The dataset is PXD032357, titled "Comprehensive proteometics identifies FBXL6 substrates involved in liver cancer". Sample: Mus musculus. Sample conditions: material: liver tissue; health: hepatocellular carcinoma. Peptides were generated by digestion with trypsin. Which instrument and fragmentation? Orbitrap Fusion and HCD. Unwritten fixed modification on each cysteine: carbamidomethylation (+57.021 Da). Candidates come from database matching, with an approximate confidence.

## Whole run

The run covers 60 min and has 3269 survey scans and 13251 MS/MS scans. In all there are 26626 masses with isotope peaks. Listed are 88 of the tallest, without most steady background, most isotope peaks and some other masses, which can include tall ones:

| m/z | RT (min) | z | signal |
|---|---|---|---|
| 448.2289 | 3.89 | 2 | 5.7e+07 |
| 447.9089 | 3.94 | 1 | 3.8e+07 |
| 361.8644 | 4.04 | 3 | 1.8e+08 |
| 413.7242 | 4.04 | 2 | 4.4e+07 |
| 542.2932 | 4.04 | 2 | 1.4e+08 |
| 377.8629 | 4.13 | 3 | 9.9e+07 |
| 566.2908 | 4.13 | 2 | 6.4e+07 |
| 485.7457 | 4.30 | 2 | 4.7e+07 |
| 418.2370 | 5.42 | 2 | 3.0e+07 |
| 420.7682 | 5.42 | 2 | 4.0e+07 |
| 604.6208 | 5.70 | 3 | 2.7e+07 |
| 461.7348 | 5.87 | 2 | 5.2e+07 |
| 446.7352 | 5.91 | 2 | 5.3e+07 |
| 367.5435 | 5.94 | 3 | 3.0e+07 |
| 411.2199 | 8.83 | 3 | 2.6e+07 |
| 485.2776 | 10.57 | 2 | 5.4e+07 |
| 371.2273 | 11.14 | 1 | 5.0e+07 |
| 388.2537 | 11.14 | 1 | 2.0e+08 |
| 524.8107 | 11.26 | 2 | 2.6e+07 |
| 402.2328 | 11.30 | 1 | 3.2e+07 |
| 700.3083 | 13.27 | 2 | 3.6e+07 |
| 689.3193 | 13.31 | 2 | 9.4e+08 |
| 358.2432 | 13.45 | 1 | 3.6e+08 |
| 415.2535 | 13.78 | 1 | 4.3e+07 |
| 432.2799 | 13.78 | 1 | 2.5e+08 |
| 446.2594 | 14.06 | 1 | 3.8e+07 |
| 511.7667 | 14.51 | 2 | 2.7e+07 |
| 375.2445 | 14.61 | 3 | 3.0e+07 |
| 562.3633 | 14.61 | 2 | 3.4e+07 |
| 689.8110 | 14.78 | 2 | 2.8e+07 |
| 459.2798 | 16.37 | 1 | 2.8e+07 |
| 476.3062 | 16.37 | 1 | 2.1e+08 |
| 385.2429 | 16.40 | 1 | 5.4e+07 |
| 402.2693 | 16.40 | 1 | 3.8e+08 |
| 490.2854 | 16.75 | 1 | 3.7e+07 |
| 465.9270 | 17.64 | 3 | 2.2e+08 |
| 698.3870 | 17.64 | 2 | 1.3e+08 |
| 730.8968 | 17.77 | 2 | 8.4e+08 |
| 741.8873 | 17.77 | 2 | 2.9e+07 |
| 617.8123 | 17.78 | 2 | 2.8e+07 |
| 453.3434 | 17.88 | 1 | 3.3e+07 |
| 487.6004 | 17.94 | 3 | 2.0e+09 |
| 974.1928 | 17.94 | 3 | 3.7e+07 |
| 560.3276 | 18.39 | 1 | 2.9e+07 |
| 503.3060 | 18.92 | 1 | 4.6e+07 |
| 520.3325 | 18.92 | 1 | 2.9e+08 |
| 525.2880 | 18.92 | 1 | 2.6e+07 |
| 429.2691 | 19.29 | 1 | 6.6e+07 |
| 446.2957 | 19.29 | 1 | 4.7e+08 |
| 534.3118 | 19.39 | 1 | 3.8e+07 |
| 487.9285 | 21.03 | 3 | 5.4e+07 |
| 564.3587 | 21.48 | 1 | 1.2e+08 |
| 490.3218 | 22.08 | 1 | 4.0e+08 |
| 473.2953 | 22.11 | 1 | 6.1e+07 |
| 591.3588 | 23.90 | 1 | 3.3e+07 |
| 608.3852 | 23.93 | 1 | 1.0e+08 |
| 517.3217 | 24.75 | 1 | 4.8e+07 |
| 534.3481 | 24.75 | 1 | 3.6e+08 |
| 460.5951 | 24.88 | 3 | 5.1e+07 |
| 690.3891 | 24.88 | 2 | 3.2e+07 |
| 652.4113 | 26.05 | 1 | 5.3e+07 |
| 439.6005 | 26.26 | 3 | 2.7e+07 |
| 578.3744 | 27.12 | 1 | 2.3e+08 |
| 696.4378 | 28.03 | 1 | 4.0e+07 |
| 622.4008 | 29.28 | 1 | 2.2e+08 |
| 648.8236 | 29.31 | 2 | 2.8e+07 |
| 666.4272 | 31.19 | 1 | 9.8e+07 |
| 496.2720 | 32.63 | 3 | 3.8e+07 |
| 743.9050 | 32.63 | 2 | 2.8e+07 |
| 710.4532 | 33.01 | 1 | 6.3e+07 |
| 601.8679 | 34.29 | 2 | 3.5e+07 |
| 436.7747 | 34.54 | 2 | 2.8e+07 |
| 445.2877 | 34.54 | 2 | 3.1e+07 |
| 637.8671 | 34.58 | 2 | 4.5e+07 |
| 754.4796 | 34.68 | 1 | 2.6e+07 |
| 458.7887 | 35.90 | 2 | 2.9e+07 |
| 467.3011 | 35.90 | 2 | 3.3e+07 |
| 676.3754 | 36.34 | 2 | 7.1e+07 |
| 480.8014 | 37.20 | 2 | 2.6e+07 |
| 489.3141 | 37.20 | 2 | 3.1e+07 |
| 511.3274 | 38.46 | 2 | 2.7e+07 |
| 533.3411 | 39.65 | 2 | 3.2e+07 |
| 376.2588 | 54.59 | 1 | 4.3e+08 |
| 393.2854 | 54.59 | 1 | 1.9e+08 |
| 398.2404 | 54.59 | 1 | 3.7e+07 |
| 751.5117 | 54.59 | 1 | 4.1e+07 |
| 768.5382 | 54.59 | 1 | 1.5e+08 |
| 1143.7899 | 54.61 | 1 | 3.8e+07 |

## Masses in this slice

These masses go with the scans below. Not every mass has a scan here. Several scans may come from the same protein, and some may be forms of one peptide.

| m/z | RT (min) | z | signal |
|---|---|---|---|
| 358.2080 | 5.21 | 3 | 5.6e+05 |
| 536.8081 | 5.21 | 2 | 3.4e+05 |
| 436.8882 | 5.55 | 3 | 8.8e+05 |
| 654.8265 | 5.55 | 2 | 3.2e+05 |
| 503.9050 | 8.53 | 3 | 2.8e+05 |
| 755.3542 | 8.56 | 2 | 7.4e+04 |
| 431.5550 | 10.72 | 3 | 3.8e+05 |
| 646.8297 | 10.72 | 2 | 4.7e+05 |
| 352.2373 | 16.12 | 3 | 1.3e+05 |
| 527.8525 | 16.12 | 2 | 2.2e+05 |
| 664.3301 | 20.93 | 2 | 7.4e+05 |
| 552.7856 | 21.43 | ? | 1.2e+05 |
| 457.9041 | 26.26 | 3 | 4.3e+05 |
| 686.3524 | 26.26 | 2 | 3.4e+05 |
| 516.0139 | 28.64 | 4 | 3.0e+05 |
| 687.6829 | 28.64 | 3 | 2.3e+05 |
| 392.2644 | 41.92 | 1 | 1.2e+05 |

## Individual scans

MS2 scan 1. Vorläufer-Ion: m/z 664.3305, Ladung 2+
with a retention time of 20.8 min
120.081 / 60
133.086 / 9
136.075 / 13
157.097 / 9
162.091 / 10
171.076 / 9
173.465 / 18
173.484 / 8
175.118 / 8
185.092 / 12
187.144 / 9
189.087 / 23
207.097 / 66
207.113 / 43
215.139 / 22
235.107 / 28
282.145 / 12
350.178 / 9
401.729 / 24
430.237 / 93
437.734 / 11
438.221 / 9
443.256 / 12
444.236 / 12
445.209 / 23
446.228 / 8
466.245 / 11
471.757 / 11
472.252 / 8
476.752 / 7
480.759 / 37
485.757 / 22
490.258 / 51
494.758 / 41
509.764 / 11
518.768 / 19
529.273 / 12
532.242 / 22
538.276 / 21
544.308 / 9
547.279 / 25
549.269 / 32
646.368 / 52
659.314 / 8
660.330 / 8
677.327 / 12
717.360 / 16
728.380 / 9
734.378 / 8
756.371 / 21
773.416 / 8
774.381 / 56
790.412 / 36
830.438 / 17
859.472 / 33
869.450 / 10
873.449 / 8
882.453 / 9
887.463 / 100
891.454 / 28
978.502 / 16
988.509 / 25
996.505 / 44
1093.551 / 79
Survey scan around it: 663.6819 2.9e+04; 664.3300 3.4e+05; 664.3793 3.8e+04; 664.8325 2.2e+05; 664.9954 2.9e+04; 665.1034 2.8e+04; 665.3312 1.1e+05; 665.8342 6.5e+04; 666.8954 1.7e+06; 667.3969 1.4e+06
Identified fragments: y(2) +TS = 207.10, y(8) = 996.51, y(9) +P = 1093.55, y(9)++ = 547.28, b(2) +FS = 235.11, y(2)-H2O = 189.09, y(4)-H2O = 544.31, y(9)-H2O++ = 538.28, a(2) = 207.11, int. SPP = 282.15, int. PPSY = 445.21, int. PPSYS = 532.24, int. PSYSK[GG] = 677.33, int. PPSYSK[GG] = 774.38, int. PSYSK[GG]L = 790.41, Imm-F = 120.08, Imm-Y = 136.08
Top candidate: FSPPSYSK[GG]LTS
Assignment confidence: probable, 90%

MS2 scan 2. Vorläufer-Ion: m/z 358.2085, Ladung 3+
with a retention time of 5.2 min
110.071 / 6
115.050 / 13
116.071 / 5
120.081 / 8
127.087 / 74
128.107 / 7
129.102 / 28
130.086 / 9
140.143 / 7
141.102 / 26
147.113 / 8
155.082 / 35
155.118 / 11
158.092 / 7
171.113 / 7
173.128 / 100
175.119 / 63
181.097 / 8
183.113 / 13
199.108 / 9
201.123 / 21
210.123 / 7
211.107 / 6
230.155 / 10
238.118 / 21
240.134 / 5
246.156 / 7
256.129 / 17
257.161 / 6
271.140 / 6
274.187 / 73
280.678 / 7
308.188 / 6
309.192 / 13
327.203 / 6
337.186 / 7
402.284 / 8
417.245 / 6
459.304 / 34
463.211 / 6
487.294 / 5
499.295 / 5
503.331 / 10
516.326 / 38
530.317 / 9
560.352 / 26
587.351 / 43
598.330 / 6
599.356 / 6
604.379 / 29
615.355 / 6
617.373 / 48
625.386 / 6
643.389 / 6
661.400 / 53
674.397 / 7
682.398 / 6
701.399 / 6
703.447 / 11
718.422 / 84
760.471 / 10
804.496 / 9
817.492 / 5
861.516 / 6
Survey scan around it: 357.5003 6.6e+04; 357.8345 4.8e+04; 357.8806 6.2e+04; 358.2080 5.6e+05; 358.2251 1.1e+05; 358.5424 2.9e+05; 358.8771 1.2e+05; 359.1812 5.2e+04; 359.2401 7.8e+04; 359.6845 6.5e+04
Identified fragments: y(1) +R = 175.12, y(2) +V = 274.19, y(3) +K[GG] = 516.33, y(4) +T = 617.37, y(4)++ = 309.19, y(5) +T = 718.42, y(6) +V = 817.49, b(2) +GP = 155.08, b(3) +T = 256.13, y(1)-NH3 = 158.09, y(2)-NH3 = 257.16, y(3)-NH3 = 499.30, y(4)-H2O = 599.36, y(5)-NH3 = 701.40, b(3)-H2O = 238.12, b(4)-H2O = 337.19, a(2) = 127.09, int. PT-CO = 171.11, int. TV-CO = 173.13, int. PT-H2O = 181.10, int. TV-H2O = 183.11, int. PT = 199.11, int. TV = 201.12
Top candidate: GPTVTTK[GG]VR
Assignment confidence: secure, 99%

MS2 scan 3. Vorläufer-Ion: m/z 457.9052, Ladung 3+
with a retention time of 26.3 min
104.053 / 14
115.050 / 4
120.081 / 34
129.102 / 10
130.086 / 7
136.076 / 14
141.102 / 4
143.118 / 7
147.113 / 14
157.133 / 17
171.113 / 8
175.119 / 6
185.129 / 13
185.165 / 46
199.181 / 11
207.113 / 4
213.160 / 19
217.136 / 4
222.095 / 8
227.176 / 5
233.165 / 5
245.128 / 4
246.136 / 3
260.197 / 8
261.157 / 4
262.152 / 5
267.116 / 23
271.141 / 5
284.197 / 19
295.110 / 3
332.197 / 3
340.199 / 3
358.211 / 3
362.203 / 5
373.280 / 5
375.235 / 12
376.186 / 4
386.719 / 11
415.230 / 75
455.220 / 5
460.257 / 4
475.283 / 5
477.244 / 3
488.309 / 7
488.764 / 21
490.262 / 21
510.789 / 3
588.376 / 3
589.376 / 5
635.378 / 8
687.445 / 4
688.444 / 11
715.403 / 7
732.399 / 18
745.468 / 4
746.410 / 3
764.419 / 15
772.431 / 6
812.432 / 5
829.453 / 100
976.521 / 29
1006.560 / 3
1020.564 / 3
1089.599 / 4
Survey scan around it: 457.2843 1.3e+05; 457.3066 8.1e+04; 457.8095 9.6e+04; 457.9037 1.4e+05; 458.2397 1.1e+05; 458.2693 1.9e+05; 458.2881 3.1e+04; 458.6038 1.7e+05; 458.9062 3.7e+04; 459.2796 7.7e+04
Identified fragments: y(1) +K = 147.11, y(2) +L = 260.20, y(3) +L = 373.28, y(4) +D = 488.31, y(5) +F = 635.38, y(6) +E = 764.42, y(7) +K[GG] = 1006.56, b(2) +MY = 295.11, y(1)-H2O = 129.10, y(1)-NH3 = 130.09, y(6)-H2O = 746.41, a(2) = 267.12, int. FDL = 376.19, int. YAK[GG] = 477.24, Imm-M = 104.05, Imm-F = 120.08, Imm-Y = 136.08
Top candidate: MYAK[GG]EFDLLK
Assignment confidence: secure, 99%

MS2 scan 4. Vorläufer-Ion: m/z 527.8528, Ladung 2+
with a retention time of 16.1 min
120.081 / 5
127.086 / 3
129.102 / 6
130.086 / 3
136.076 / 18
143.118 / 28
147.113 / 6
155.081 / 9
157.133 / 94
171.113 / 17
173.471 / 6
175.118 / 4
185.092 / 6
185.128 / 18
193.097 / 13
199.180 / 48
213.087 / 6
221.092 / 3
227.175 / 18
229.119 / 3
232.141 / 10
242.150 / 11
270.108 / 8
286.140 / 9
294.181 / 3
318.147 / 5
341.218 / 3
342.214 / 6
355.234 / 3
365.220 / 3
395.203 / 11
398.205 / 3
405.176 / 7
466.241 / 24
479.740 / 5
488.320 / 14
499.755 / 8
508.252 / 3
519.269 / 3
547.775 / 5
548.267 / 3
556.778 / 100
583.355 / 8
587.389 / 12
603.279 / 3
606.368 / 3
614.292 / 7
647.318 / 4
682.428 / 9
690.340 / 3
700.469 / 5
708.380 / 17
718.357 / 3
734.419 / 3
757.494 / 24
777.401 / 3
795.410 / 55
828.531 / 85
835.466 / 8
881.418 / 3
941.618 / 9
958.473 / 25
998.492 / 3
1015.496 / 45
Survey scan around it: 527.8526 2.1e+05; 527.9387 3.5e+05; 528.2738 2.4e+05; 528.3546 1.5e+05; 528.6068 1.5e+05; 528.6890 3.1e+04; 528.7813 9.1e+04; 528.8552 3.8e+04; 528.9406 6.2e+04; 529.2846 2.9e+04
Identified fragments: y(1) +K = 147.11, y(3) +K[GG]V = 488.32, y(4) +V = 587.39, y(5) +L = 700.47, y(6) +G = 757.49, y(7) +A = 828.53, y(8) +I = 941.62, b(2) +II = 227.18, b(4) +AG = 355.23, y(1)-H2O = 129.10, y(1)-NH3 = 130.09, a(2) = 199.18, int. IAG = 242.15, int. AGLV = 341.22
Top candidate: IIAGLVK[GG]VK
Assignment confidence: secure, 99%

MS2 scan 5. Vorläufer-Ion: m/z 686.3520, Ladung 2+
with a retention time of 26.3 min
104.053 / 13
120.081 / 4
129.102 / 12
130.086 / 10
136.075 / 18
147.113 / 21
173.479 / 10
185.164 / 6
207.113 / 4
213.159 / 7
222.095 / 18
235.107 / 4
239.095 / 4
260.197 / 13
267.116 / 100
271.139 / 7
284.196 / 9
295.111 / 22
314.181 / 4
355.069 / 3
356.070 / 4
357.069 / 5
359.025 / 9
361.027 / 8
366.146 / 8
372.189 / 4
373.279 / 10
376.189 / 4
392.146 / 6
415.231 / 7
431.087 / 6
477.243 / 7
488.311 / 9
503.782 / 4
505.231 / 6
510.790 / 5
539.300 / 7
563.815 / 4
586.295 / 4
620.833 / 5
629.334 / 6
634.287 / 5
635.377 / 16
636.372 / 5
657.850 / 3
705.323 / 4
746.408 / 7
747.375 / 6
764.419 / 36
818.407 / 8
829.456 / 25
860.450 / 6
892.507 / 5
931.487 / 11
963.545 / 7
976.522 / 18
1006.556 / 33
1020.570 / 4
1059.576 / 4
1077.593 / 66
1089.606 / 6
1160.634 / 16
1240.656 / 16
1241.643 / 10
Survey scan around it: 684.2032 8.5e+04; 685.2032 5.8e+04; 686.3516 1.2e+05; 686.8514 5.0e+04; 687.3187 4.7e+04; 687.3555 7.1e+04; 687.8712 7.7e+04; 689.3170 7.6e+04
The same neutral mass as scan 3, at another charge and at about the same time. Recurring here: that scan's b(2), y(1), y(2), y(3), y(4), y(5), y(6) and y(7).
Identified fragments: y(1) +K = 147.11, y(2) +L = 260.20, y(3) +L = 373.28, y(4) +D = 488.31, y(5) +F = 635.38, y(6) +E = 764.42, y(7) +K[GG] = 1006.56, y(7)++ = 503.78, y(8) +A = 1077.59, y(8)++ = 539.30, y(9) +Y = 1240.66, y(9)++ = 620.83, b(2) +MY = 295.11, b(3) +A = 366.15, y(1)-H2O = 129.10, y(1)-NH3 = 130.09, y(6)-H2O = 746.41, y(8)-H2O = 1059.58, a(2) = 267.12, int. YA-CO = 207.11, int. YA = 235.11, int. AK[GG] = 314.18, int. K[GG]E = 372.19, int. FDL = 376.19, int. EFD = 392.15, int. YAK[GG] = 477.24, int. EFDL = 505.23, int. K[GG]EFD = 634.29, Imm-M = 104.05, Imm-F = 120.08, Imm-Y = 136.08
Top candidate: MYAK[GG]EFDLLK
Assignment confidence: secure, 99%

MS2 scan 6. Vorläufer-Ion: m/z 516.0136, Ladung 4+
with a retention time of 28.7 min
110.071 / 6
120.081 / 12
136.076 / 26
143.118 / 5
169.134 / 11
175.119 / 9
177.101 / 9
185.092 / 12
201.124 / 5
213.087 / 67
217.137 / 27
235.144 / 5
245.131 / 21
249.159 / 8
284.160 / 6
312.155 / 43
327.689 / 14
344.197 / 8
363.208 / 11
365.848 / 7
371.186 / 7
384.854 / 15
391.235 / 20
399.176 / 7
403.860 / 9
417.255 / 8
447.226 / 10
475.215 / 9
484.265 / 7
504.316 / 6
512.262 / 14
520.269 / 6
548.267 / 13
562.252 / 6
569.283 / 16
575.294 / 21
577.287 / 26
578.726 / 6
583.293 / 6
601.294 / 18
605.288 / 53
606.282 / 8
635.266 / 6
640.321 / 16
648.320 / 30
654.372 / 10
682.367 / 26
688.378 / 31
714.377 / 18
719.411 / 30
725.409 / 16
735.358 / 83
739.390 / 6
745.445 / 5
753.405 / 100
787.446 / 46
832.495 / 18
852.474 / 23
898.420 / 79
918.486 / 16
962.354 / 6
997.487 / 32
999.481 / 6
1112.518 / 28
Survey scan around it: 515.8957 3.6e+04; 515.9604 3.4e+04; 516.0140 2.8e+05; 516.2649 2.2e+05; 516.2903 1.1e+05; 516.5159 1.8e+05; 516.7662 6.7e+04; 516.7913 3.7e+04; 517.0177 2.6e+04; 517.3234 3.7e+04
Identified fragments: y(1) +R = 175.12, y(2) +K[GG] = 417.26, y(3) +C = 577.29, y(4) +A = 648.32, y(5) +S = 735.36, y(6) +Y = 898.42, y(7) +V = 997.49, y(8) +D = 1112.52, y(9)++ +P = 605.29, y(9)+++ = 403.86, b(4) = 399.18, b(5) +I = 512.26, b(6) +G = 569.28, b(7) +I = 682.37, b(8) +A = 753.41, b(9) +V = 852.47, a(2) = 177.10, a(4) = 371.19, a(5) = 484.27, a(7) = 654.37, a(8) = 725.41, int. PD-CO = 185.09, int. PD = 213.09, int. VPD = 312.16, int. PDVY = 475.22, int. PDVYS = 562.25, Imm-H = 110.07, Imm-F = 120.08, Imm-Y = 136.08
Top candidate: GFGHIGIAVPDVYSACK[GG]R
Assignment confidence: secure, 99%

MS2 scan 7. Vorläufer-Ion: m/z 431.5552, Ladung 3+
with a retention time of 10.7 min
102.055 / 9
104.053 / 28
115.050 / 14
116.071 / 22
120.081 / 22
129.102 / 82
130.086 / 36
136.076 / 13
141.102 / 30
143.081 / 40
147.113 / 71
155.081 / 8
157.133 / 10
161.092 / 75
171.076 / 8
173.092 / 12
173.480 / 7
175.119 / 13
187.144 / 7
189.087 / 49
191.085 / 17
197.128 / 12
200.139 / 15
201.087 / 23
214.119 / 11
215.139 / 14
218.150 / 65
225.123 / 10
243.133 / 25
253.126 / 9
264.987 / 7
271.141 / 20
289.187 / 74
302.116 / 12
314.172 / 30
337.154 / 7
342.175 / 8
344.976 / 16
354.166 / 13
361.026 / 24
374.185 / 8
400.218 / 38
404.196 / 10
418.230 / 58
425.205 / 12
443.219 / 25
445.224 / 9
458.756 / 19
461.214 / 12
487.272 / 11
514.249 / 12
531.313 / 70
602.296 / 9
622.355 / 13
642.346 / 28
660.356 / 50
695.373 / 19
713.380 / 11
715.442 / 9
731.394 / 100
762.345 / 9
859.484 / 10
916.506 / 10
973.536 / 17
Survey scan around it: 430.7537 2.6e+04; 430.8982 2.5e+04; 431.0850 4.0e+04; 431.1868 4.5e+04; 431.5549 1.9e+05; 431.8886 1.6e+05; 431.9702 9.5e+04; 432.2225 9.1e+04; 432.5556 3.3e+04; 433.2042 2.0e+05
Identified fragments: y(1) +K = 147.11, y(2) +A = 218.15, y(3) +A = 289.19, y(4) +E = 418.23, y(5) +L = 531.31, y(6) +E = 660.36, y(7) +A = 731.39, y(8) +K[GG] = 973.54, y(8)++ = 487.27, b(2) +TS = 189.09, b(6) = 762.35, y(1)-H2O = 129.10, y(1)-NH3 = 130.09, y(2)-H2O = 200.14, y(4)-H2O = 400.22, y(6)-H2O = 642.35, y(7)-H2O = 713.38, b(2)-H2O = 171.08, b(3)-H2O = 302.12, a(2) = 161.09, int. AA = 143.08, int. AE-CO = 173.09, int. AE = 201.09, int. EL-CO = 215.14, int. EL-H2O = 225.12, int. EL = 243.13, int. AEL = 314.17, int. MK[GG] = 374.19, int. MK[GG]A = 445.22, Imm-E = 102.06, Imm-M = 104.05
Top candidate: TSMK[GG]AELEAAK
Assignment confidence: secure, 99%

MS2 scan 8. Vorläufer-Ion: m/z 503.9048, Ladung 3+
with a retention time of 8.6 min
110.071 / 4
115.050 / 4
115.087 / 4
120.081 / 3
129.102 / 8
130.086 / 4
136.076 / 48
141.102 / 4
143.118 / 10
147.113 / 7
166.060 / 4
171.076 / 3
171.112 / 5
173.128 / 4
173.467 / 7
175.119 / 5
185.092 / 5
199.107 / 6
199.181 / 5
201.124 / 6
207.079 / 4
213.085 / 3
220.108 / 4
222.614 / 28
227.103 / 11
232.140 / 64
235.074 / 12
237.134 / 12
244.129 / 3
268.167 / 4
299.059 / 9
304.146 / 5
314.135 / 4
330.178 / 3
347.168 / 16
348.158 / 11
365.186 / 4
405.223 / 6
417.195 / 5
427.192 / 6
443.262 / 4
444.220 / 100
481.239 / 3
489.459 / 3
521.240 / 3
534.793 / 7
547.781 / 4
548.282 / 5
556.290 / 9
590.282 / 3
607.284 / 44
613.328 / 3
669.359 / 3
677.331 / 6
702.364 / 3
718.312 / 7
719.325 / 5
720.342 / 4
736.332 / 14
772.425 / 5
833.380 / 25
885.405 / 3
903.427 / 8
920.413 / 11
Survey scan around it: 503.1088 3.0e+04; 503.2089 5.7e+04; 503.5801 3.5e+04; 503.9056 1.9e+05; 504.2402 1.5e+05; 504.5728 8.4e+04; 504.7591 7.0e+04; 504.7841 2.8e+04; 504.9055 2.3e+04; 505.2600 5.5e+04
Identified fragments: y(1) +R = 175.12, y(2) +G = 232.14, y(3) +D = 347.17, y(4) +P = 444.22, y(4)++ = 222.61, y(5) +Y = 607.28, y(5)++ = 304.15, y(6) +E = 736.33, y(7) +P = 833.38, y(7)++ = 417.20, y(8) +S = 920.41, b(2) +M[Oxidation]S = 235.07, b(3) +L = 348.16, b(5) +K[GG]S = 677.33, b(7) +PE = 903.43, y(4)-NH3 = 427.19, y(6)-H2O = 718.31, b(2)-CH4SO = 171.08, b(5)-CH4SO = 613.33, b(7)-H2O = 885.41, a(2) = 207.08, int. SL-CO = 173.13, int. SP = 185.09, int. PE-CO = 199.11, int. SL = 201.12, int. PD = 213.09, int. PE = 227.10, int. SPE = 314.14, int. K[GG]S = 330.18, int. SLK[GG] = 443.26, Imm-Y = 136.08
Top candidate: M[Oxidation]SLK[GG]SPEYPDGR
Assignment confidence: secure, 99%

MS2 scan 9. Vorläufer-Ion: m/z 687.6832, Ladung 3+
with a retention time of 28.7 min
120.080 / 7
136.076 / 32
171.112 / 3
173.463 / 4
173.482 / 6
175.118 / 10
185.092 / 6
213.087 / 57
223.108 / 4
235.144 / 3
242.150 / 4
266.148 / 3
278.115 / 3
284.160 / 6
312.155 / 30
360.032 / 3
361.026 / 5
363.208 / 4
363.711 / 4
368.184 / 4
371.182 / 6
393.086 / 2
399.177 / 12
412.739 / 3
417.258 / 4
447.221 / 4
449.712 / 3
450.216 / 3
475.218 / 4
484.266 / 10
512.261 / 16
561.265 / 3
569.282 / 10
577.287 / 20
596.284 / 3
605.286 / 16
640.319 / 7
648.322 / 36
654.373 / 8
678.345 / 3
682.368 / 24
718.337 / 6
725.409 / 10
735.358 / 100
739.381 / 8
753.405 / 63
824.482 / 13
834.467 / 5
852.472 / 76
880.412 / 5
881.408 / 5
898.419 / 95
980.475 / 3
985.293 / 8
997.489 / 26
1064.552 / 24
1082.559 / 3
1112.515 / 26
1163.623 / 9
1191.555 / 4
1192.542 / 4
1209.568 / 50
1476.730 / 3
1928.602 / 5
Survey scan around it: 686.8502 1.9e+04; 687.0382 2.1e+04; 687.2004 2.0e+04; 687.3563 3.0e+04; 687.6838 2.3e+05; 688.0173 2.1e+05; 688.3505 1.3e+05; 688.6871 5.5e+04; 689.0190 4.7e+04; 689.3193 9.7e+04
Same neutral mass as scan 6, at another charge and at about the same time. Recurring here: that scan's y(2), y(3), y(4), y(5), y(6), y(7), y(8) and y(9)++.
Identified fragments: y(1) +R = 175.12, y(2) +K[GG] = 417.26, y(3) +C = 577.29, y(4) +A = 648.32, y(5) +S = 735.36, y(5)++ = 368.18, y(6) +Y = 898.42, y(6)++ = 449.71, y(7) +V = 997.49, y(8) +D = 1112.52, y(9) +P = 1209.57, y(9)++ = 605.29, b(4) = 399.18, b(5) +I = 512.26, b(6) +G = 569.28, b(7) +I = 682.37, b(8) +A = 753.41, b(9) +V = 852.47, b(11) +PD = 1064.55, b(12) +V = 1163.62, y(5)-NH3 = 718.34, y(6)-H2O = 880.41, y(9)-H2O = 1191.56, y(9)-NH3 = 1192.54, y(9)-H2O++ = 596.28, b(9)-H2O = 834.47, a(4) = 371.18, a(5) = 484.27, a(7) = 654.37, a(8) = 725.41, a(9) = 824.48, int. IG = 171.11, int. PD-CO = 185.09, int. PD = 213.09, int. GIA = 242.15, int. VPD = 312.16, int. PDVY = 475.22, Imm-F = 120.08, Imm-Y = 136.08, y(6)++ M+1 = 450.22, y(6)-H2O M+1 = 881.41
Top candidate: GFGHIGIAVPDVYSACK[GG]R
Assignment confidence: secure, 99%

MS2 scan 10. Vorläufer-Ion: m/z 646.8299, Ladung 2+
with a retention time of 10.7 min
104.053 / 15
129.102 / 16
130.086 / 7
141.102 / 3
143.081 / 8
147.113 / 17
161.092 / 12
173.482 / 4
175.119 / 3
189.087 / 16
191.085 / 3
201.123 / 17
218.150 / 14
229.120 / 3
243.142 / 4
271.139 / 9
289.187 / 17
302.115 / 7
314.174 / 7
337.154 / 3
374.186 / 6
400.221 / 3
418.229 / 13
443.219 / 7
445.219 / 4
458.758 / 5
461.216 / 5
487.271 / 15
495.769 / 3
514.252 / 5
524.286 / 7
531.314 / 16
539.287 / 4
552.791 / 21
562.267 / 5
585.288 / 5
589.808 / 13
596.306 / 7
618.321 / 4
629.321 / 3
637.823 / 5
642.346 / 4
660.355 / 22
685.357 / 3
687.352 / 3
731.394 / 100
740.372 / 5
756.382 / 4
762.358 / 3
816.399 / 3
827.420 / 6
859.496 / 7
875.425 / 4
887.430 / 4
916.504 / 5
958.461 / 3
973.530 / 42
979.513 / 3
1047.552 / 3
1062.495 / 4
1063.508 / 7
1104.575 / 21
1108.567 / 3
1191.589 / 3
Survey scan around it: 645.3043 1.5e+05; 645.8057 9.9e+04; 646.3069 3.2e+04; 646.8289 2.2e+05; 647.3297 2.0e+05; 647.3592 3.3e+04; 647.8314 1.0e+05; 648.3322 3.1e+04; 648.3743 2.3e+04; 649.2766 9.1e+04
The same neutral mass as scan 7, in a different charge state and at about the same time. The peaks in common include that scan's y(2), y(3), y(4), y(5), y(6), y(7), y(8) and y(8)++.
Identified fragments: y(1) +K = 147.11, y(2) +A = 218.15, y(3) +A = 289.19, y(4) +E = 418.23, y(5) +L = 531.31, y(6) +E = 660.36, y(7) +A = 731.39, y(8) +K[GG] = 973.53, y(8)++ = 487.27, y(9) +M = 1104.58, y(9)++ = 552.79, y(10)++ +S = 596.31, b(2) +TS = 189.09, b(4) +MK[GG] = 562.27, b(7) +AEL = 875.43, y(1)-H2O = 129.10, y(1)-NH3 = 130.09, y(2)-NH3 = 201.12, y(4)-H2O = 400.22, y(6)-H2O = 642.35, b(3)-H2O = 302.12, a(2) = 161.09, parent-H2O++ = 637.82, int. AA = 143.08, int. AEL = 314.17, int. MK[GG] = 374.19, int. MK[GG]A = 445.22, int. SMK[GG] = 461.22, Imm-M = 104.05
Top candidate: TSMK[GG]AELEAAK
Assignment confidence: secure, 99%

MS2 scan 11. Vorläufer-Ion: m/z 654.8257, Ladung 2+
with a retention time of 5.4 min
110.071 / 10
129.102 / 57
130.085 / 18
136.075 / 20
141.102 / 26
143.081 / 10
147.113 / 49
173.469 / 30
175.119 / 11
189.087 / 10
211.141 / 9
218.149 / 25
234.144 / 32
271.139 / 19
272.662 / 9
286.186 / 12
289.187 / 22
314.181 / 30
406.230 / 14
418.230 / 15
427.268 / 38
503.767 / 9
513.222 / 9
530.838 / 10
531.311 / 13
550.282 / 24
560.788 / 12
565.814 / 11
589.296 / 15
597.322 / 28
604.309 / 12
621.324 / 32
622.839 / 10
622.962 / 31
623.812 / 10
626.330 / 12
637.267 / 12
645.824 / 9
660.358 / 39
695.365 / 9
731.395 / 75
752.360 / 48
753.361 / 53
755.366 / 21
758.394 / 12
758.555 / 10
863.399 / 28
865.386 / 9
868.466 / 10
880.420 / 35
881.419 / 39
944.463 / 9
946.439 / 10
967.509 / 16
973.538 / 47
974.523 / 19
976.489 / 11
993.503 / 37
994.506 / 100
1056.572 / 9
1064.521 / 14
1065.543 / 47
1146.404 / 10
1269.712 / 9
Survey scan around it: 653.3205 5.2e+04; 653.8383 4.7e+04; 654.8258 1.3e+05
Relative to scan 10, this peptide measures about 15.99 Da heavier. Recurring here: that scan's y(1), y(2), y(3), y(4), y(5), y(6), y(7) and y(8). Shifted by that mass, divided by the ion's charge: that scan's y(9)++ to 560.79, y(10)++ to 604.31.
Identified fragments: y(1) +K = 147.11, y(2) +A = 218.15, y(3) +A = 289.19, y(4) +E = 418.23, y(5) +L = 531.31, y(6) +E = 660.36, y(7) +A = 731.40, y(8) +K[GG] = 973.54, y(9)++ +M[Oxidation] = 560.79, y(10)++ +S = 604.31, b(2) +TS = 189.09, y(1)-H2O = 129.10, y(1)-NH3 = 130.09, y(9)-CH4SO = 1056.57, parent-H2O++ = 645.82
Top candidate: TSM[Oxidation]K[GG]AELEAAK
Assignment confidence: secure, 99%

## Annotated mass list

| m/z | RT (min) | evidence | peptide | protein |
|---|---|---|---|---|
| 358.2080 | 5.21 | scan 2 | GPTVTTK[GG]VR | Atp9a |
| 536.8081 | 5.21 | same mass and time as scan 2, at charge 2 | GPTVTTK[GG]VR | Atp9a |
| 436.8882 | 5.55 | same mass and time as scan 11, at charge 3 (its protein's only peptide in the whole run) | TSM[Oxidation]K[GG]AELEAAK | Slc22a27 (rests on one peptide) |
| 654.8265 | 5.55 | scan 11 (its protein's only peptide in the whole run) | TSM[Oxidation]K[GG]AELEAAK | Slc22a27 (rests on one peptide) |
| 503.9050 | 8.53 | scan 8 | M[Oxidation]SLK[GG]SPEYPDGR | Acaca |
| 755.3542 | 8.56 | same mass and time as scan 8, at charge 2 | M[Oxidation]SLK[GG]SPEYPDGR | Acaca |
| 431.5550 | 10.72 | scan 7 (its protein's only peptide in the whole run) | TSMK[GG]AELEAAK | Slc22a27 (rests on one peptide) |
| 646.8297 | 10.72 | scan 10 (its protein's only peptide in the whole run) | TSMK[GG]AELEAAK | Slc22a27 (rests on one peptide) |
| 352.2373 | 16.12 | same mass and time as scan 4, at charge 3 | IIAGLVK[GG]VK | Fmo5 |
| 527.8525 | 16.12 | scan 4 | IIAGLVK[GG]VK | Fmo5 |
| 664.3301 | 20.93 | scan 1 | FSPPSYSK[GG]LTS | Atp9a |
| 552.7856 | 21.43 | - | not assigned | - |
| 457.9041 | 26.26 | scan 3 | MYAK[GG]EFDLLK | Fmo5 |
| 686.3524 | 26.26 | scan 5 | MYAK[GG]EFDLLK | Fmo5 |
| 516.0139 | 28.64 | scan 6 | GFGHIGIAVPDVYSACK[GG]R | Glo1 |
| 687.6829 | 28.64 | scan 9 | GFGHIGIAVPDVYSACK[GG]R | Glo1 |
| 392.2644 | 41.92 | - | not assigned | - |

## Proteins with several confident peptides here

- Scans 1 and 2: 2 peptides of Probable phospholipid-transporting ATPase IIA (Atp9a, O70228). These scans cover residues 441-449 and 1037-1047 of its 1047 residues.
- Scans 3, 4 and 5: 2 peptides of Flavin-containing monooxygenase 5 (Fmo5, P97872). These scans cover residues 94-103 and 293-301 of its 533 residues.